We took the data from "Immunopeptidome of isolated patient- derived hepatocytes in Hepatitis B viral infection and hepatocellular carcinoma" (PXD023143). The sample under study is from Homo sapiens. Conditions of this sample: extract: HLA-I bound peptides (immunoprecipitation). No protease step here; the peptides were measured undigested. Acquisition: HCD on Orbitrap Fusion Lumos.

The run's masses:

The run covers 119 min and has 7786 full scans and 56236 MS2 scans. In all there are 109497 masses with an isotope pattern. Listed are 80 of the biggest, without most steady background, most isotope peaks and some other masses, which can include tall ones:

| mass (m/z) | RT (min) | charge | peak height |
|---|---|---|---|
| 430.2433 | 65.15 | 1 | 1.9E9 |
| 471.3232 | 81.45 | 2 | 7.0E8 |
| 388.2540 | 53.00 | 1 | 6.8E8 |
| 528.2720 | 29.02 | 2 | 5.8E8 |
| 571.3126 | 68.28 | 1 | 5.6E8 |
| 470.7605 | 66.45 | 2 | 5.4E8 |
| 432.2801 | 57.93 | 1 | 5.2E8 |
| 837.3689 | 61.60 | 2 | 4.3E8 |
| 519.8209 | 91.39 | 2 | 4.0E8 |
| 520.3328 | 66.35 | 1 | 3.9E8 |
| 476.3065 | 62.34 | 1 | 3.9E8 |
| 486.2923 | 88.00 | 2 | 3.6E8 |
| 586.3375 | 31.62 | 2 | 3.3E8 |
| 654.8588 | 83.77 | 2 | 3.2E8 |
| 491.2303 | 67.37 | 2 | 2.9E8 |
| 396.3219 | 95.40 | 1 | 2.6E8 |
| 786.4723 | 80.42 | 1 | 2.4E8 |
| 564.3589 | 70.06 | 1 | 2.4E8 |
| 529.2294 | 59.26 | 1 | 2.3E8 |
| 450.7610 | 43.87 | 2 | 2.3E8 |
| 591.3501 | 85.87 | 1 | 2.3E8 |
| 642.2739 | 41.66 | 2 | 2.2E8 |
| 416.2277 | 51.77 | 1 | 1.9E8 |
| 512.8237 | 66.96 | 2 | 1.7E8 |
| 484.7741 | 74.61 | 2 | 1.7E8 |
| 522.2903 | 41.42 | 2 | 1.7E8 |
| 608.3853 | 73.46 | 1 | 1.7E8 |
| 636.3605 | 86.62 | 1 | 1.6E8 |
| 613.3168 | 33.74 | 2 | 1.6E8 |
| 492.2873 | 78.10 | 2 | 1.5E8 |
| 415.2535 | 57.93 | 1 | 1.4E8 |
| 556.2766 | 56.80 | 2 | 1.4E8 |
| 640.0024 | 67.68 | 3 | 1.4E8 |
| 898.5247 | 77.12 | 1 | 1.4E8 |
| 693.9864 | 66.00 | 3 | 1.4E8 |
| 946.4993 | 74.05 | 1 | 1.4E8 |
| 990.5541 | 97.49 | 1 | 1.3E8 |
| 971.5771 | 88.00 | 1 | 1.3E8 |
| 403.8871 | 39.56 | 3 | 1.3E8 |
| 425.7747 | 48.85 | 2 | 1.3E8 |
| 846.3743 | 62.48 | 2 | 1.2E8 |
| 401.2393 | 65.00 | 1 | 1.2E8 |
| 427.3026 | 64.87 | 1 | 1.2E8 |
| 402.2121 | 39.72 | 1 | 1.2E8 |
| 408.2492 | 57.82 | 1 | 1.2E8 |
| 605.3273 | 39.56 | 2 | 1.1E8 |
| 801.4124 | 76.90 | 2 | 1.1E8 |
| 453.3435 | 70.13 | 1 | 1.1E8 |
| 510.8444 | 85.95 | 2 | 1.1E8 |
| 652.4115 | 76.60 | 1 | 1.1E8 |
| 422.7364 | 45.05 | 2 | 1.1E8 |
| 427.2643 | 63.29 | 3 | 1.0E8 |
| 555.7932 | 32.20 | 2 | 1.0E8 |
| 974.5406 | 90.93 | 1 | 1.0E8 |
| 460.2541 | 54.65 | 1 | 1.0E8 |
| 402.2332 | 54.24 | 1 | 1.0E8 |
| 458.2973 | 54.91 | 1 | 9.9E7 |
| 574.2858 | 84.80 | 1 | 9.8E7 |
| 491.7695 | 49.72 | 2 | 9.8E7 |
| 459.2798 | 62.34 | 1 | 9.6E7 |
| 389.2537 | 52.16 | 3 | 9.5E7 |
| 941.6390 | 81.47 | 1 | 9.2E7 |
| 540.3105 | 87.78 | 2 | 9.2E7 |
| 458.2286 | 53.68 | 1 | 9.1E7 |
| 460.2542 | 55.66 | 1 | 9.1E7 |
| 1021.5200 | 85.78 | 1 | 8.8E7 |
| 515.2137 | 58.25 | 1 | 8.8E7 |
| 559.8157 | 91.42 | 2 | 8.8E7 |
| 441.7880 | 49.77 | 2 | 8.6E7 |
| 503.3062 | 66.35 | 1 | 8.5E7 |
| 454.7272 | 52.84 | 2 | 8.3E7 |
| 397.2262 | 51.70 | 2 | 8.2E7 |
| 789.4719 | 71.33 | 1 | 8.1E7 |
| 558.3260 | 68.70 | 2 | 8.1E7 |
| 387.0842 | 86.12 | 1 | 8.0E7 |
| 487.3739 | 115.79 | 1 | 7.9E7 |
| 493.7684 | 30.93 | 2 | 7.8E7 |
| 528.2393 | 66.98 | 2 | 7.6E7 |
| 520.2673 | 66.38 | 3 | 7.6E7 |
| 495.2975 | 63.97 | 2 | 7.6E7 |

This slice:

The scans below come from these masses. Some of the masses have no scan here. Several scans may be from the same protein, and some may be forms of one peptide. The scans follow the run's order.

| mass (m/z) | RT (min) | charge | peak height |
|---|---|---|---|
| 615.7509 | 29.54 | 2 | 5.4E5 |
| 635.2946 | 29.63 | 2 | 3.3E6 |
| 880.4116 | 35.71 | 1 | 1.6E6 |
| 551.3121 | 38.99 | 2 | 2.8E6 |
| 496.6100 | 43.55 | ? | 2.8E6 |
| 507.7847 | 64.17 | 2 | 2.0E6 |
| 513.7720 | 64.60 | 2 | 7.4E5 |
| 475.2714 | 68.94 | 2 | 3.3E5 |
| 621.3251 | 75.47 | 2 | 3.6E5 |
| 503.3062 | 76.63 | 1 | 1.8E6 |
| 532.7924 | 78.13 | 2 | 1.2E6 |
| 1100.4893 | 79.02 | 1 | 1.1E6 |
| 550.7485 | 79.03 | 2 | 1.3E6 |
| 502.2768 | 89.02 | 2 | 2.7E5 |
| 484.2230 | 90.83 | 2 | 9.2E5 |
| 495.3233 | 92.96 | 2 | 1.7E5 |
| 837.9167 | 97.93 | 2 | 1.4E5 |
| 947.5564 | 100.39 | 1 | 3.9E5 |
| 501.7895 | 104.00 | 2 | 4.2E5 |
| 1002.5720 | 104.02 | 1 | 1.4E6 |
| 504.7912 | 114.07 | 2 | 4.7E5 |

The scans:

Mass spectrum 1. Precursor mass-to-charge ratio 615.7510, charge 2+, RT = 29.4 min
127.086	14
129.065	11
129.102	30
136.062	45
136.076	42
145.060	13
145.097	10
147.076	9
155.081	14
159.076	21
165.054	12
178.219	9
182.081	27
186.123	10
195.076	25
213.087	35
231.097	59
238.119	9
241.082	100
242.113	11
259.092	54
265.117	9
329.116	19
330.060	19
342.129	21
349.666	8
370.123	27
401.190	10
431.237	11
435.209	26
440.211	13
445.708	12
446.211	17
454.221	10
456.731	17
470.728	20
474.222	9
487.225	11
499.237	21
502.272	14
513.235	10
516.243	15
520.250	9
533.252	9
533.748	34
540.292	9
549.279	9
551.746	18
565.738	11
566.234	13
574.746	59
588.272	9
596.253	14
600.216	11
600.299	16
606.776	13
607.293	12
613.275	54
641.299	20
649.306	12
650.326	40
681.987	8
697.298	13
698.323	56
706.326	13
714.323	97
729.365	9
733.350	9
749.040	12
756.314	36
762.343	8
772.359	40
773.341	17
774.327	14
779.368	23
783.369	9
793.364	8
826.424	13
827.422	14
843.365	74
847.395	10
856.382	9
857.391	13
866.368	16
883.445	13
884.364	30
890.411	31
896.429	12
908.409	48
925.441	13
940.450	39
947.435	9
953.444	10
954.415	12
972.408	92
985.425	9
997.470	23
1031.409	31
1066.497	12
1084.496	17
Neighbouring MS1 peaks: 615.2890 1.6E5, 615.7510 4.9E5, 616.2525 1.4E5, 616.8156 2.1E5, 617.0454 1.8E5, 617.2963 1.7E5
Candidate: EEEETRQM(+15.99)Y [99%]
From: Inner nuclear membrane protein Man1 (LEMD3, Q9Y2U8)
Fragment annotation: immonium Y 136.076, y1 182.081, a2 231.097, b2-H2O 241.082, b2 259.092, y2-CH4SO 265.117, y2 329.116, b3-H2O 370.123, internal-EETR 516.243, internal-TRQM(+15.99) 533.252, y4-CH4SO 549.279, y4-NH3 596.253, b5-H2O 600.216, y4 613.275, y5-CH4SO 650.326, y5-NH3 697.298, y5 714.323, b6-H2O 756.314, b6 774.327, y6-CH4SO 779.368, y6 843.365, b7-H2O 884.364, y7-CH4SO 908.409, y7 972.408, b8-CH4SO 985.425, b8-H2O 1031.409

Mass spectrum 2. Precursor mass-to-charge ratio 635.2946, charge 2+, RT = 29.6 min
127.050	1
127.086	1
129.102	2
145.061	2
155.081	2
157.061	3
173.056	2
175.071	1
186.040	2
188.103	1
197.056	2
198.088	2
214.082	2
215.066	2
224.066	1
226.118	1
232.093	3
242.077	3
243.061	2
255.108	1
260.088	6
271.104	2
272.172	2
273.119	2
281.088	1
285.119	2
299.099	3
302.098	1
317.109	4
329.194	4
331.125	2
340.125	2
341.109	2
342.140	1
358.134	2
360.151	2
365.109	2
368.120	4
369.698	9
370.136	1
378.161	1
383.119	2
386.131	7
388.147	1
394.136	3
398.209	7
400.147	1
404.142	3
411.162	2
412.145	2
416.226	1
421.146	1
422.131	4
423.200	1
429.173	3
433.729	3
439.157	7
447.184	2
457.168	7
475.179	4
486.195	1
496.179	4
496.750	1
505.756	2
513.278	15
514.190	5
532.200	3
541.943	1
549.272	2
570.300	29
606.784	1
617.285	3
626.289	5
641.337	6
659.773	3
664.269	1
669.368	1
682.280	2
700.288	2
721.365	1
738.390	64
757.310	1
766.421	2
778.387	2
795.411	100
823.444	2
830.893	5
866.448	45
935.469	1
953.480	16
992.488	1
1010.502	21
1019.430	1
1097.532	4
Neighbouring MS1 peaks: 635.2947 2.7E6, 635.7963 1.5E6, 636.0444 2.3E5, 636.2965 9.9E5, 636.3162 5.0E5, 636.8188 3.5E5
Candidate: GDSTQPNGGLSHT-(-0.98) [55%]
From: Endophilin-A1 (SH3GL2, Q99962), if the peptide is right
Fragment annotation: a2 145.061, b2 173.056, a3 232.093, b3-H2O 242.077, b3 260.088, y10-H2O²⁺ 496.750, y10²⁺ 505.756, y5 513.278, y11²⁺ 549.272, y6 570.300, y12²⁺ 606.784, prec-H2O²⁺ 626.289, b7-H2O 682.280, b7 700.288, b8 757.310, y10-H2O 992.488, y10 1010.502, y11 1097.532

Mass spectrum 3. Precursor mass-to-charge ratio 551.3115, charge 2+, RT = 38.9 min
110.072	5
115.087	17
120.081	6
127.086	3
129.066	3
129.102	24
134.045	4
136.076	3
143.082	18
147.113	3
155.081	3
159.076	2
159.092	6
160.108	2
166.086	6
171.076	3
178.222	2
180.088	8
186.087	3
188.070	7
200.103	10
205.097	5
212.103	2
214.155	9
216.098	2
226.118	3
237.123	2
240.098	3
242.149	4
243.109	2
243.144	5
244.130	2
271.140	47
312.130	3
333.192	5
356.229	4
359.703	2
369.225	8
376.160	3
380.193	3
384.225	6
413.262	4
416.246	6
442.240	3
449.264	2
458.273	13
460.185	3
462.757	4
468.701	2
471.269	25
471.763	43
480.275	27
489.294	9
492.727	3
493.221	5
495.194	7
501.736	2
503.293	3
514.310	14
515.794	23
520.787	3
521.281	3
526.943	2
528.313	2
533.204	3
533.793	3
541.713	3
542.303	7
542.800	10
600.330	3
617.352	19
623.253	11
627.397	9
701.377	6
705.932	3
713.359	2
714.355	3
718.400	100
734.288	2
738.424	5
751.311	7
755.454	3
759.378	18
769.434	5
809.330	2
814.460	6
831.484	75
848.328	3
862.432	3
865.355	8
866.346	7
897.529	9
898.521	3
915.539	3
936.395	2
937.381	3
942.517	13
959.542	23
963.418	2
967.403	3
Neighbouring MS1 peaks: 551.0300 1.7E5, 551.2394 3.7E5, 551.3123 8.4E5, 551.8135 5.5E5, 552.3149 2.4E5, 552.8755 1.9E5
Candidate: AAQITQRKW [99%]
From: HLA class I histocompatibility antigen, B alpha chain (HLA-B, P01889)
Fragment annotation: a2 115.087, b2 143.082, immonium W 159.092, internal-AQ 200.103, y1 205.097, internal-QI-CO 214.155, internal-QI 242.149, a3 243.144, b3 271.140, y2 333.192, a4 356.229, y5²⁺ 359.703, b4 384.225, internal-QRK 413.262, y6²⁺ 416.246, b8²⁺ 449.264, y7-H2O²⁺ 471.269, y7-NH3²⁺ 471.763, y7²⁺ 480.275, y3 489.294, internal-TQRK 514.310, y8²⁺ 515.794, prec-H2O²⁺ 542.303, prec-NH3²⁺ 542.800, y4-NH3 600.330, y4 617.352, y5-NH3 701.377, y5 718.400, b7 769.434, y6-NH3 814.460, y6 831.484, b8 897.529, y7-NH3 942.517, y7 959.542

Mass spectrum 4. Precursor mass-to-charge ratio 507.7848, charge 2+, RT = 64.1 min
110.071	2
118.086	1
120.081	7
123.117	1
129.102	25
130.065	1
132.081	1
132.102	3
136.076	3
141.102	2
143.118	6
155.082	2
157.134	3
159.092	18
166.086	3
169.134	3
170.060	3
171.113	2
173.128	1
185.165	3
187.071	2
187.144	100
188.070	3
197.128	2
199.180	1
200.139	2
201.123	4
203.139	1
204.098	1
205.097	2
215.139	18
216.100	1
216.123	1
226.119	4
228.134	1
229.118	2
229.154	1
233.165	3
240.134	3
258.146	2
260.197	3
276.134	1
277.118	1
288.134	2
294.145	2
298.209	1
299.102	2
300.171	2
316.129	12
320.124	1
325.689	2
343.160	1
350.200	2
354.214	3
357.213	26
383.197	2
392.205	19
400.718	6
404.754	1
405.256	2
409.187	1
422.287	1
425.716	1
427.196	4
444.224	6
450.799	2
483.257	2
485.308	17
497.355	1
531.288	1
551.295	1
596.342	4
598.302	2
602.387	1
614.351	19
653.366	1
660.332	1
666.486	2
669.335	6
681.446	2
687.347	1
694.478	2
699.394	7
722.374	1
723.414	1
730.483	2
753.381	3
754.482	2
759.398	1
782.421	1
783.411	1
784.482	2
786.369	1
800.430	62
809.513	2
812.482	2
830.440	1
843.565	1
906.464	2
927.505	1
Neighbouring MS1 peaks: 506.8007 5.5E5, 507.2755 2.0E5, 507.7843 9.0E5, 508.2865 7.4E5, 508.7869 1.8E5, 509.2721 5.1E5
Candidate: TLWEKPGAI [99%]
From: L-serine dehydratase/L-threonine deaminase (SDS, P20132)
Fragment annotation: y1 132.102, internal-PG 155.082, immonium W 159.092, a2 187.144, b2-H2O 197.128, y2 203.139, b2 215.139, internal-PGA 226.119, internal-EK-H2O 240.134, internal-EK 258.146, internal-WE-CO 288.134, internal-LW 300.171, internal-WE 316.129, internal-KPGA 354.214, y4 357.213, y7-NH3²⁺ 392.205, y7²⁺ 400.718, internal-WEK 444.224, y5 485.308, y6-H2O 596.342, y6 614.351, y7-H2O 782.421, y7-NH3 783.411, y7 800.430

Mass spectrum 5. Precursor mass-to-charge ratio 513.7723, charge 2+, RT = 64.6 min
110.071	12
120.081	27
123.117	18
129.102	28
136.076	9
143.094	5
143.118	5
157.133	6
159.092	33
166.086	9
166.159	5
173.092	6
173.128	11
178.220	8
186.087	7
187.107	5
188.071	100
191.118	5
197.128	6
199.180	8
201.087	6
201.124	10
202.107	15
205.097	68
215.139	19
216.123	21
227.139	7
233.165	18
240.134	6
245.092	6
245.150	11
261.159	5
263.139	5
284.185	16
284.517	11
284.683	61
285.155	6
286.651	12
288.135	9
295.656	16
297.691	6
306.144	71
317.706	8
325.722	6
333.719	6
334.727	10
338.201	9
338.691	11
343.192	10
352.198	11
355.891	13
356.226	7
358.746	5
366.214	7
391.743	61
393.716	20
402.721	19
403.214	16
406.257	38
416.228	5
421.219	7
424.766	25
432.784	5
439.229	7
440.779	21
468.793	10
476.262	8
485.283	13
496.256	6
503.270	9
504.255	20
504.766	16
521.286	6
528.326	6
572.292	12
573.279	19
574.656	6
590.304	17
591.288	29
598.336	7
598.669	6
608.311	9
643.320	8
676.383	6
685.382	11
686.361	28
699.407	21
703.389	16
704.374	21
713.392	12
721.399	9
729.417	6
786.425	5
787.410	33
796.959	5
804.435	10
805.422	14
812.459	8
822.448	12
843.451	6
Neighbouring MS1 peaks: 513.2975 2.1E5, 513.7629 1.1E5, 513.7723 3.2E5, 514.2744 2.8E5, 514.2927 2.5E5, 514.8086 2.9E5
Candidate: QGVVHSITW [99%]
From: Importin-8 (IPO8, O15397)
Fragment annotation: immonium H 110.071, immonium W 159.092, b2 186.087, y1 205.097, b3 285.155, y2-H2O 288.135, b6-H2O²⁺ 295.656, y2 306.144, b7-H2O²⁺ 352.198, b4-H2O 366.214, b8-H2O²⁺ 402.721, b8-NH3²⁺ 403.214, internal-HSIT 439.229, b5-H2O 503.270, b5-NH3 504.255, prec-H2O²⁺ 504.766, b5 521.286, b6-H2O 590.304, b6-NH3 591.288, b6 608.311, y5 643.320, b7-H2O 703.389, b7-NH3 704.374, b7 721.399, b8-H2O 804.435, b8-NH3 805.422, b8 822.448

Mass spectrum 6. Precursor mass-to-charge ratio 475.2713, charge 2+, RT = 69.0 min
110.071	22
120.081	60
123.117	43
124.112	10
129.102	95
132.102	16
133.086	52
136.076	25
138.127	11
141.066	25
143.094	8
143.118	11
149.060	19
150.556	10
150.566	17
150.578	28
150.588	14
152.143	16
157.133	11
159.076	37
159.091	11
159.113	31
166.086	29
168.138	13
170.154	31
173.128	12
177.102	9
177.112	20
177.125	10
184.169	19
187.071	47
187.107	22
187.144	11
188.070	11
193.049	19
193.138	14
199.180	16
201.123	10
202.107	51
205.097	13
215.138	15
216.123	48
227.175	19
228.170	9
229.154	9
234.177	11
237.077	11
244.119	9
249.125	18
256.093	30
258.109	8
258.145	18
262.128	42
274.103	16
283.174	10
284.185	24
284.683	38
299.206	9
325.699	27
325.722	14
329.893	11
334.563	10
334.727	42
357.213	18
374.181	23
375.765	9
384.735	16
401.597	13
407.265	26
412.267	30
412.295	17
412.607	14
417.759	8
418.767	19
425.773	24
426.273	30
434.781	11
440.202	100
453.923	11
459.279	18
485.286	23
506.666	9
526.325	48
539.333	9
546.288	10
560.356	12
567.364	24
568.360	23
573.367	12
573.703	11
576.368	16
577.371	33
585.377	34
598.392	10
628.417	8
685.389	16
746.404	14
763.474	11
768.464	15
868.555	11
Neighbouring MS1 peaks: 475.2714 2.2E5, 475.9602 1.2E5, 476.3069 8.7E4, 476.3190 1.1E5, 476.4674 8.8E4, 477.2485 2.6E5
Candidate: GESVAVKIF [90%]
From: Activin receptor type-1-like (ACVRL1, P37023)
Fragment annotation: immonium F 120.081, a2 159.076, y1 166.086, b2 187.071, b3-H2O 256.093, b3 274.103, y3 407.265, y5 577.371, y7 763.474

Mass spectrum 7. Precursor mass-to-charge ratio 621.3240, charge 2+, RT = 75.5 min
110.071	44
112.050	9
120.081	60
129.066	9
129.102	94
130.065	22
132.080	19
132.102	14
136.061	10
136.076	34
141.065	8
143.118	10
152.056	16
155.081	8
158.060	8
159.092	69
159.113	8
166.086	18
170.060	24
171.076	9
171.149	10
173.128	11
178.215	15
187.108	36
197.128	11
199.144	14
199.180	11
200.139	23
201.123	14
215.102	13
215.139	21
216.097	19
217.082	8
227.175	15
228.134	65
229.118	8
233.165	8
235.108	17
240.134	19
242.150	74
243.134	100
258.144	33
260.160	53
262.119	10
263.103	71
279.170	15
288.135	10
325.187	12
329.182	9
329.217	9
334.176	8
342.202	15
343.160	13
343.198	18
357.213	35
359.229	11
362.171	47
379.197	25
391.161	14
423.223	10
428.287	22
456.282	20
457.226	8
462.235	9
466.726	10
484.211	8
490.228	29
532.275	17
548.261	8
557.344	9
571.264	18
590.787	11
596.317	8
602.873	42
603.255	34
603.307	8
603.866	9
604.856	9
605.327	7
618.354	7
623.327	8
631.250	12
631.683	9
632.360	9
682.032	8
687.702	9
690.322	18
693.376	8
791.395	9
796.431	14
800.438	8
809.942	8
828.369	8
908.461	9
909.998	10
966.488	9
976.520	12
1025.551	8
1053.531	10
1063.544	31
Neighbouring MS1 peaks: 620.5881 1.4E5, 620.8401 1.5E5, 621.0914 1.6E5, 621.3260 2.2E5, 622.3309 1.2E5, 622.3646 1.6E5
Candidate: KFLYSDEVQI [75%]
From: BTB/POZ domain-containing protein 2 (BTBD2, Q9BX70), if the peptide is right
Fragment annotation: immonium F 120.081, y1 132.102, immonium Y 136.076, y2-H2O 242.150, y2-NH3 243.134, y2 260.160, y3-NH3 342.202, y3 359.229, y5 603.307, y6 690.322, y8 966.488

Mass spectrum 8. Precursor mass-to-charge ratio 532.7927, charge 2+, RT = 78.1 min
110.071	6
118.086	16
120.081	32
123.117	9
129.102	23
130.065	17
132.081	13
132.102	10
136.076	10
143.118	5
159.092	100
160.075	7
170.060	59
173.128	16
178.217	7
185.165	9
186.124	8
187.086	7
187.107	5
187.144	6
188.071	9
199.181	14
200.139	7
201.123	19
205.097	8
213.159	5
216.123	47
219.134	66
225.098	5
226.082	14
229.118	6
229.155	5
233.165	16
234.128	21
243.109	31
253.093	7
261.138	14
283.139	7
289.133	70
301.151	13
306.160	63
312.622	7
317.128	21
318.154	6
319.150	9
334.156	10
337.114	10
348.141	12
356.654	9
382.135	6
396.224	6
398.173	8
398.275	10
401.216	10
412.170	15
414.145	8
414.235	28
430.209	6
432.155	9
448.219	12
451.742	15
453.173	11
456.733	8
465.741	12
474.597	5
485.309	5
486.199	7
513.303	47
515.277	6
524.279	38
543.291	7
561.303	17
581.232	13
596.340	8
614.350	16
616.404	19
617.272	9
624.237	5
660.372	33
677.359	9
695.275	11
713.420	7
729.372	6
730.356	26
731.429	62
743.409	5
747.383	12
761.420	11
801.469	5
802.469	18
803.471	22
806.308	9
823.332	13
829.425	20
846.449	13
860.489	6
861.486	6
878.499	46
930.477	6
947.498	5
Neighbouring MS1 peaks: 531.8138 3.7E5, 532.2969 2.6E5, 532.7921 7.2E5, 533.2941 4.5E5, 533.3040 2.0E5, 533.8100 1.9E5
Candidate: WFDGKLVTV [99%]
From: Inner nuclear membrane protein Man1 (LEMD3, Q9Y2U8)
Fragment annotation: y1 118.086, immonium F 120.081, immonium W 159.092, y2-H2O 201.123, y2 219.134, internal-DGK 301.151, a2 306.160, b2 334.156, internal-GKLV 398.275, internal-DGKL 414.235, internal-FDGK 448.219, b8-NH3²⁺ 465.741, prec-NH3²⁺ 524.279, y6 616.404, b5-NH3 617.272, y7-H2O 713.420, b6-H2O 729.372, b6-NH3 730.356, y7 731.429, b6 747.383, b7-NH3 829.425, b7 846.449, y8-H2O 860.489, y8-H2O M+1 861.486, y8 878.499, b8-NH3 930.477, b8 947.498

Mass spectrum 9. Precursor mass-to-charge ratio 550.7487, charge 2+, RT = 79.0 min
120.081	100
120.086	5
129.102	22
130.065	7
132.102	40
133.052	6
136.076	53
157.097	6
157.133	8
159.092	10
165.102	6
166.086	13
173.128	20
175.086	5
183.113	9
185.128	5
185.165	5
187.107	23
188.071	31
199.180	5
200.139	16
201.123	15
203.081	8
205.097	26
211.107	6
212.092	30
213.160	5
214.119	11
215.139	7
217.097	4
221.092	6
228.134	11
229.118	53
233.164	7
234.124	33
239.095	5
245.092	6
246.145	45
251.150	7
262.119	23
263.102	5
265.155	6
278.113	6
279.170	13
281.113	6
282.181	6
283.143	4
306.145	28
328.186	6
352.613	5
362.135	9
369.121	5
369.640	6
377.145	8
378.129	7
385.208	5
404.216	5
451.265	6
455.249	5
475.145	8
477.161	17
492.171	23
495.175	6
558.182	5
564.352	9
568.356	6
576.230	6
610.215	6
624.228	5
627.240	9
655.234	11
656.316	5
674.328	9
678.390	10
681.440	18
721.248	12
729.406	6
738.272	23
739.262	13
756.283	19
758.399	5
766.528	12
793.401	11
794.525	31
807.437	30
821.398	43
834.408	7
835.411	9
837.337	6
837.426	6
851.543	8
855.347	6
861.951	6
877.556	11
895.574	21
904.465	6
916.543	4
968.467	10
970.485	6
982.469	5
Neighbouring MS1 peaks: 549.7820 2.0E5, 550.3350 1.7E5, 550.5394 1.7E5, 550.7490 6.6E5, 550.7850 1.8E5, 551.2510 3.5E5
Candidate: NFDDYTVNL [99%]
From: Glutamine--fructose-6-phosphate aminotransferase [isomerizing] 1 (GFPT1, Q06210)
Fragment annotation: immonium F 120.081, y1 132.102, immonium Y 136.076, y2-H2O 228.134, y2-NH3 229.118, a2 234.124, b2-NH3 245.092, y2 246.145, b2 262.119, y3-NH3 328.186, b3 377.145, internal-FDD 378.129, b4-NH3 475.145, b4 492.171, internal-DDYT 495.175, a5 627.240, b5 655.234, b6-H2O 738.272, b6-NH3 739.262, b6 756.283, b7-H2O 837.337, b7 855.347
Looks chimeric with: HLSIINEYL (2+, m/z 551.30): b2 251.150, b4 451.265, b5 564.352, b6 678.390, b7 807.437

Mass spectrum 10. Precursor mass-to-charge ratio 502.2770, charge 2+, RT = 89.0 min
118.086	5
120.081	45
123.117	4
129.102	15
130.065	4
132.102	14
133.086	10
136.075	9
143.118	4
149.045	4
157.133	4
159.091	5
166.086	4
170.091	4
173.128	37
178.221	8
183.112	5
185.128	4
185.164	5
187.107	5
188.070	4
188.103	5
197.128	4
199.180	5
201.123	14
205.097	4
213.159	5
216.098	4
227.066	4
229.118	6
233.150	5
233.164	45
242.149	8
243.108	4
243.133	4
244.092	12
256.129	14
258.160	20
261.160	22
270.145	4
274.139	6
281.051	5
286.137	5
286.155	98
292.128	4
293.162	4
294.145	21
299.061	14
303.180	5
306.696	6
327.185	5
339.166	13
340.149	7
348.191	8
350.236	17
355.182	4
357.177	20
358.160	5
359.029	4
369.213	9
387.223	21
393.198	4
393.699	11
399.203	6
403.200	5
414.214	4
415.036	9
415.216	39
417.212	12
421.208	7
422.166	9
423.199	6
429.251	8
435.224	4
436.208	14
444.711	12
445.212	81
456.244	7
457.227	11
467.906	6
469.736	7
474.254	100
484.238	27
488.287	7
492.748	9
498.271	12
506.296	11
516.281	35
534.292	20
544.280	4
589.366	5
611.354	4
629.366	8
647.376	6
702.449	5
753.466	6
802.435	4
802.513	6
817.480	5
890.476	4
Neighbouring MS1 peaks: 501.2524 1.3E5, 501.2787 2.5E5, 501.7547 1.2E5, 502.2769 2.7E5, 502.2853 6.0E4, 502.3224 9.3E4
Candidate: no confident match

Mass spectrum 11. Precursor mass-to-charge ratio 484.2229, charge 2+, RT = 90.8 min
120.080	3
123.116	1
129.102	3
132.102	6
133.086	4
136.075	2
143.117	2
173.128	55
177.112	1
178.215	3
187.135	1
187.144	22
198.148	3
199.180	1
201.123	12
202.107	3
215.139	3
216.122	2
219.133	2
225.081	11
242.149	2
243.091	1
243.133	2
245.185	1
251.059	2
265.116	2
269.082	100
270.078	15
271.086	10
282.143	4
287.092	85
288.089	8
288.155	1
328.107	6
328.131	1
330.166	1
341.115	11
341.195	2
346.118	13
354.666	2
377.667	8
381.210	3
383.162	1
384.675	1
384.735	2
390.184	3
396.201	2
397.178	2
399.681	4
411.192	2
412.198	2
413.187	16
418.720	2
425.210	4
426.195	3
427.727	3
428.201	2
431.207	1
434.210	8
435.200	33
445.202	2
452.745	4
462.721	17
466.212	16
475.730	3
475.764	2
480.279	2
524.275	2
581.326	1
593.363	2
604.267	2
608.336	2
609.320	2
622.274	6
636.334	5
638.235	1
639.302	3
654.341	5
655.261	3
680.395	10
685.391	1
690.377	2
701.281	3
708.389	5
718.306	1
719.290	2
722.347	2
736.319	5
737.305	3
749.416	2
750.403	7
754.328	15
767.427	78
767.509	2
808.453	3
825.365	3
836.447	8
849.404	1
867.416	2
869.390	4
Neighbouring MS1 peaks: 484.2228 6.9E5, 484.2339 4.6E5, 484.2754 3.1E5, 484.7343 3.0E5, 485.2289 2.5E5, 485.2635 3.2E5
Candidate: no peptide assigned

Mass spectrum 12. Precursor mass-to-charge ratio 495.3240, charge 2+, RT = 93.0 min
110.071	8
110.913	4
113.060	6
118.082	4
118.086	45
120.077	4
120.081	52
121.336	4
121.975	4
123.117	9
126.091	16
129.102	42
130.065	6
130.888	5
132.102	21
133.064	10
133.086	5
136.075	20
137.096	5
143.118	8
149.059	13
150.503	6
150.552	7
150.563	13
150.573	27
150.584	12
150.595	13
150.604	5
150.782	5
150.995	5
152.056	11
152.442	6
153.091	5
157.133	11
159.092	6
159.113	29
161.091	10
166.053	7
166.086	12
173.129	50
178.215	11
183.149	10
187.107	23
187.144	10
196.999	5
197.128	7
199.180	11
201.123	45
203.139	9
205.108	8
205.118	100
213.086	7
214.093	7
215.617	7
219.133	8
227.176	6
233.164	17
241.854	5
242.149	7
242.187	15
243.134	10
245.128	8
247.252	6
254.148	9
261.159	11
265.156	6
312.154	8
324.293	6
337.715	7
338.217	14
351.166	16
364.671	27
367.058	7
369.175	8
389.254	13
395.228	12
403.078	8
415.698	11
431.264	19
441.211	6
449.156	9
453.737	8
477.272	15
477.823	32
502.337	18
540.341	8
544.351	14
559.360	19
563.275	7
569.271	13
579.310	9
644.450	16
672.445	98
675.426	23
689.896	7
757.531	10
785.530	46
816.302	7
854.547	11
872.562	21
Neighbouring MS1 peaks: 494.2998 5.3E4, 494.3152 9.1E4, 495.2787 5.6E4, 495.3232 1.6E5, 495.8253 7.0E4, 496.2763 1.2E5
Candidate: KLFIGLISV [99%]
From: Leucine-rich repeat-containing G-protein coupled receptor 4 (LGR4, Q9BXB1)
Fragment annotation: y1 118.086, immonium F 120.081, y2-H2O 187.107, y2 205.118, b2 242.187, b3 389.254, internal-LFIG 431.264, b4 502.337, b5 559.360, a6 644.450, b6 672.445, a7 757.531, b7 785.530, b8-H2O 854.547, b8 872.562

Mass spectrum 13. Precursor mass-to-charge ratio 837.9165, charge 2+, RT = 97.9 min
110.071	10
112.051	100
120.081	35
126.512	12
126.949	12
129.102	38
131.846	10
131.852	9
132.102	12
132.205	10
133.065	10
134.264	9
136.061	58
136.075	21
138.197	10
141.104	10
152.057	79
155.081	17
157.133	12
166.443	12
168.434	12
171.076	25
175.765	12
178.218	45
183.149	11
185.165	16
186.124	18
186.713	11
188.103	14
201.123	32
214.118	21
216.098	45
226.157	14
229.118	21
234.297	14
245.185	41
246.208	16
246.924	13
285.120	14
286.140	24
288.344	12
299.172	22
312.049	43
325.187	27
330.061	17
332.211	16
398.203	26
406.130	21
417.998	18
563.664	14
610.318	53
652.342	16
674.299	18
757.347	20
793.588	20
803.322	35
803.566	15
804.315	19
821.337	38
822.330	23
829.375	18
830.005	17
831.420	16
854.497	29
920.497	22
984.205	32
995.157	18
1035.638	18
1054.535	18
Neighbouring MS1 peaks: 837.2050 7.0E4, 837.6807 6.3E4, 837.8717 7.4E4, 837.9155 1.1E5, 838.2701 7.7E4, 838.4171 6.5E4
Candidate: NTSIEEM(+15.99)PLNVADLI [90%]
From: Eukaryotic initiation factor 4A-I (EIF4A1, P60842)
Fragment annotation: y1 132.102, a2 188.103, b2 216.098, y2 245.185, b3-H2O 285.120, b4-H2O 398.203, b6 674.299, b7-H2O 803.322, b7-NH3 804.315, b7 821.337, y8 854.497

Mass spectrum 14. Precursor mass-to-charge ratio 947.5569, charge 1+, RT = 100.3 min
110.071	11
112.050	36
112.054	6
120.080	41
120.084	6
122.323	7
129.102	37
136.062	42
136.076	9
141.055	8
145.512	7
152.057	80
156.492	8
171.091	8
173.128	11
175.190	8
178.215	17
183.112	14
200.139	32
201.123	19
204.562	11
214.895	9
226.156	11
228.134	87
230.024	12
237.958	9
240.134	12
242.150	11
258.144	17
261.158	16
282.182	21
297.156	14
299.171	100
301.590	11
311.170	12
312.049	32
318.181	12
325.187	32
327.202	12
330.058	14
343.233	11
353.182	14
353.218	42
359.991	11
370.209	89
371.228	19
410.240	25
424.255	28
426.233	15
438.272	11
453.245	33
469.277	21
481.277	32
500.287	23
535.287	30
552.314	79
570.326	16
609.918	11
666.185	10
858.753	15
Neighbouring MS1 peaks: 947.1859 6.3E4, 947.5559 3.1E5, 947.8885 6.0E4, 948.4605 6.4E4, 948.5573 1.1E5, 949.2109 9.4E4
Candidate: NLAAVTVFL [90%]
From: Suppressor of tumorigenicity 7 protein-like (ST7L, Q8TDW4)
Fragment annotation: immonium F 120.080, a2 200.139, b2 228.134, internal-AAV 242.150, y2-H2O 261.158, b3 299.171, b4-NH3 353.182, b4 370.209, internal-AVTV 371.228, b5 469.277, b6-H2O 552.314, b6 570.326

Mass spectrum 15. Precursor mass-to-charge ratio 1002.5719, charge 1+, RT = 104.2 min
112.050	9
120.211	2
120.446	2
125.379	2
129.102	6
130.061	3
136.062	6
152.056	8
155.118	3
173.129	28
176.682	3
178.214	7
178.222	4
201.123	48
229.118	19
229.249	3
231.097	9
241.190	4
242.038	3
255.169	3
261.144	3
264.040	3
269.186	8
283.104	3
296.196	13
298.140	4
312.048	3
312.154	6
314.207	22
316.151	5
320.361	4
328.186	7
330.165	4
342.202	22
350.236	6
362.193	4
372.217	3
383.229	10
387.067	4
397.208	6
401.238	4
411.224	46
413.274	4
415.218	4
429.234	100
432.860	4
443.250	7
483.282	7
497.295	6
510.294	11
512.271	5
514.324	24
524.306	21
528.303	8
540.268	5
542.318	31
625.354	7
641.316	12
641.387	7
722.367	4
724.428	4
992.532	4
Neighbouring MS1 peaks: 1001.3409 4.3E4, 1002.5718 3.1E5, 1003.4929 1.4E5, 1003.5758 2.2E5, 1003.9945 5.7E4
Candidate: SLIDIVTEI [99%]
From: Inositol hexakisphosphate kinase 2 (IP6K2, Q9UHH9)
Fragment annotation: a2 173.129, b2 201.123, internal-ID 229.118, internal-TE 231.097, y2 261.144, internal-VTE-H2O 312.154, b3 314.207, internal-DIV 328.186, internal-VTE 330.165, internal-LID 342.202, y3 362.193, a4 401.238, b4-H2O 411.224, b4 429.234, y4-H2O 443.250, a5 514.324, b5-H2O 524.306, b5 542.318, b6 641.387, b7-H2O 724.428

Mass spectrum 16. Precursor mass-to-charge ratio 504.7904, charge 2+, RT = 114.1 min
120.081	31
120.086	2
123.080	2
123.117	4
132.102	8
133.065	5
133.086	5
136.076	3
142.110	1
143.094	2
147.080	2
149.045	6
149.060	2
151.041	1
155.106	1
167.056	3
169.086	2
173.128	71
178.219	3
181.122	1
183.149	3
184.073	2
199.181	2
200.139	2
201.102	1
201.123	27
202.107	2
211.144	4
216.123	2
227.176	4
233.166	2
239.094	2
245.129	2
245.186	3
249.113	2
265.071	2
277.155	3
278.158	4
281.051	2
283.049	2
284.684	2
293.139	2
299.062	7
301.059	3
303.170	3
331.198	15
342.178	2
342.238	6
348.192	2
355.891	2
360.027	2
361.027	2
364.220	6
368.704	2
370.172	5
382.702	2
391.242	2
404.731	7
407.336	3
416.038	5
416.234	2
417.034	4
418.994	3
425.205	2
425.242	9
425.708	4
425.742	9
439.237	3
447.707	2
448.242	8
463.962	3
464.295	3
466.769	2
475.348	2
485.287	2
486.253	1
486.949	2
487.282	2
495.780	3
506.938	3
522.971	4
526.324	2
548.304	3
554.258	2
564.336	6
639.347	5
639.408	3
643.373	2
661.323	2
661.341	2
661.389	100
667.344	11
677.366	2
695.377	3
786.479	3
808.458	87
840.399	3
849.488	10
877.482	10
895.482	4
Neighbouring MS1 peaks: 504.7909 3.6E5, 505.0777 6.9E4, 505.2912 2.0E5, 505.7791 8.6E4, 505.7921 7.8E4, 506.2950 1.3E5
Candidate: LSTDHIPIL [85%]
From: Glutamine--fructose-6-phosphate aminotransferase [isomerizing] 1 (GFPT1, Q06210)
Fragment annotation: y1 132.102, a2 173.128, b2 201.123, y2-H2O 227.176, y2 245.186, y3 342.238, b7²⁺ 382.702, y7²⁺ 404.731, b8²⁺ 439.237, y8²⁺ 448.242, prec-H2O²⁺ 495.780, b5 554.258, a6 639.347, b6 667.344, y7 808.458, a8 849.488, b8 877.482, y8 895.482

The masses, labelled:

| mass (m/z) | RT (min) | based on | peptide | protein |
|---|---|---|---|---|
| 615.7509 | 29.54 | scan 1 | EEEETRQM(+15.99)Y | LEMD3 |
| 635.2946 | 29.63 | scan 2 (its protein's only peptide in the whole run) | GDSTQPNGGLSHT-(-0.98) (uncertain) | SH3GL2, if the peptide is right (rests on one peptide) |
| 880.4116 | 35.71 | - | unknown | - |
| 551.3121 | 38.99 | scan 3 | AAQITQRKW | HLA-B |
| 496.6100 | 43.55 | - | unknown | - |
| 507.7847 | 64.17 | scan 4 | TLWEKPGAI | SDS |
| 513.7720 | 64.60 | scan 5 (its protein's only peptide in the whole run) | QGVVHSITW | IPO8 (rests on one peptide) |
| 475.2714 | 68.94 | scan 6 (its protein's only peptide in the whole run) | GESVAVKIF | ACVRL1 (rests on one peptide) |
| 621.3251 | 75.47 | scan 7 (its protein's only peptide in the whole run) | KFLYSDEVQI (uncertain) | BTBD2, if the peptide is right (rests on one peptide) |
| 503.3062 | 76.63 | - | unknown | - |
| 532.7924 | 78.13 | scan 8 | WFDGKLVTV | LEMD3 |
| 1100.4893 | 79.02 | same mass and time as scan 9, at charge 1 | NFDDYTVNL | GFPT1 |
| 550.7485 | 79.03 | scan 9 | NFDDYTVNL | GFPT1 |
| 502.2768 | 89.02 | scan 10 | unknown | - |
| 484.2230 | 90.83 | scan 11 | unknown | - |
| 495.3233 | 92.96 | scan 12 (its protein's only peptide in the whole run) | KLFIGLISV | LGR4 (rests on one peptide) |
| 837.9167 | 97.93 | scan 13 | NTSIEEM(+15.99)PLNVADLI | EIF4A1 |
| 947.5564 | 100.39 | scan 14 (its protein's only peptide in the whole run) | NLAAVTVFL | ST7L (rests on one peptide) |
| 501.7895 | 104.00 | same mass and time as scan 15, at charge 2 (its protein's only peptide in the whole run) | SLIDIVTEI | IP6K2 (rests on one peptide) |
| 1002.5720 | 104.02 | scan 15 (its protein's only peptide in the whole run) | SLIDIVTEI | IP6K2 (rests on one peptide) |
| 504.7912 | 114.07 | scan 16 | LSTDHIPIL | GFPT1 |

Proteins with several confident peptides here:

- Scans 1 and 8: 2 peptides of Inner nuclear membrane protein Man1 (LEMD3, Q9Y2U8). These scans cover residues 659-667 and 855-863 of its 911 residues.
- Scans 9 and 16: 2 peptides of Glutamine--fructose-6-phosphate aminotransferase [isomerizing] 1 (GFPT1, Q06210). These scans cover residues 217-225 and 363-371 of its 699 residues.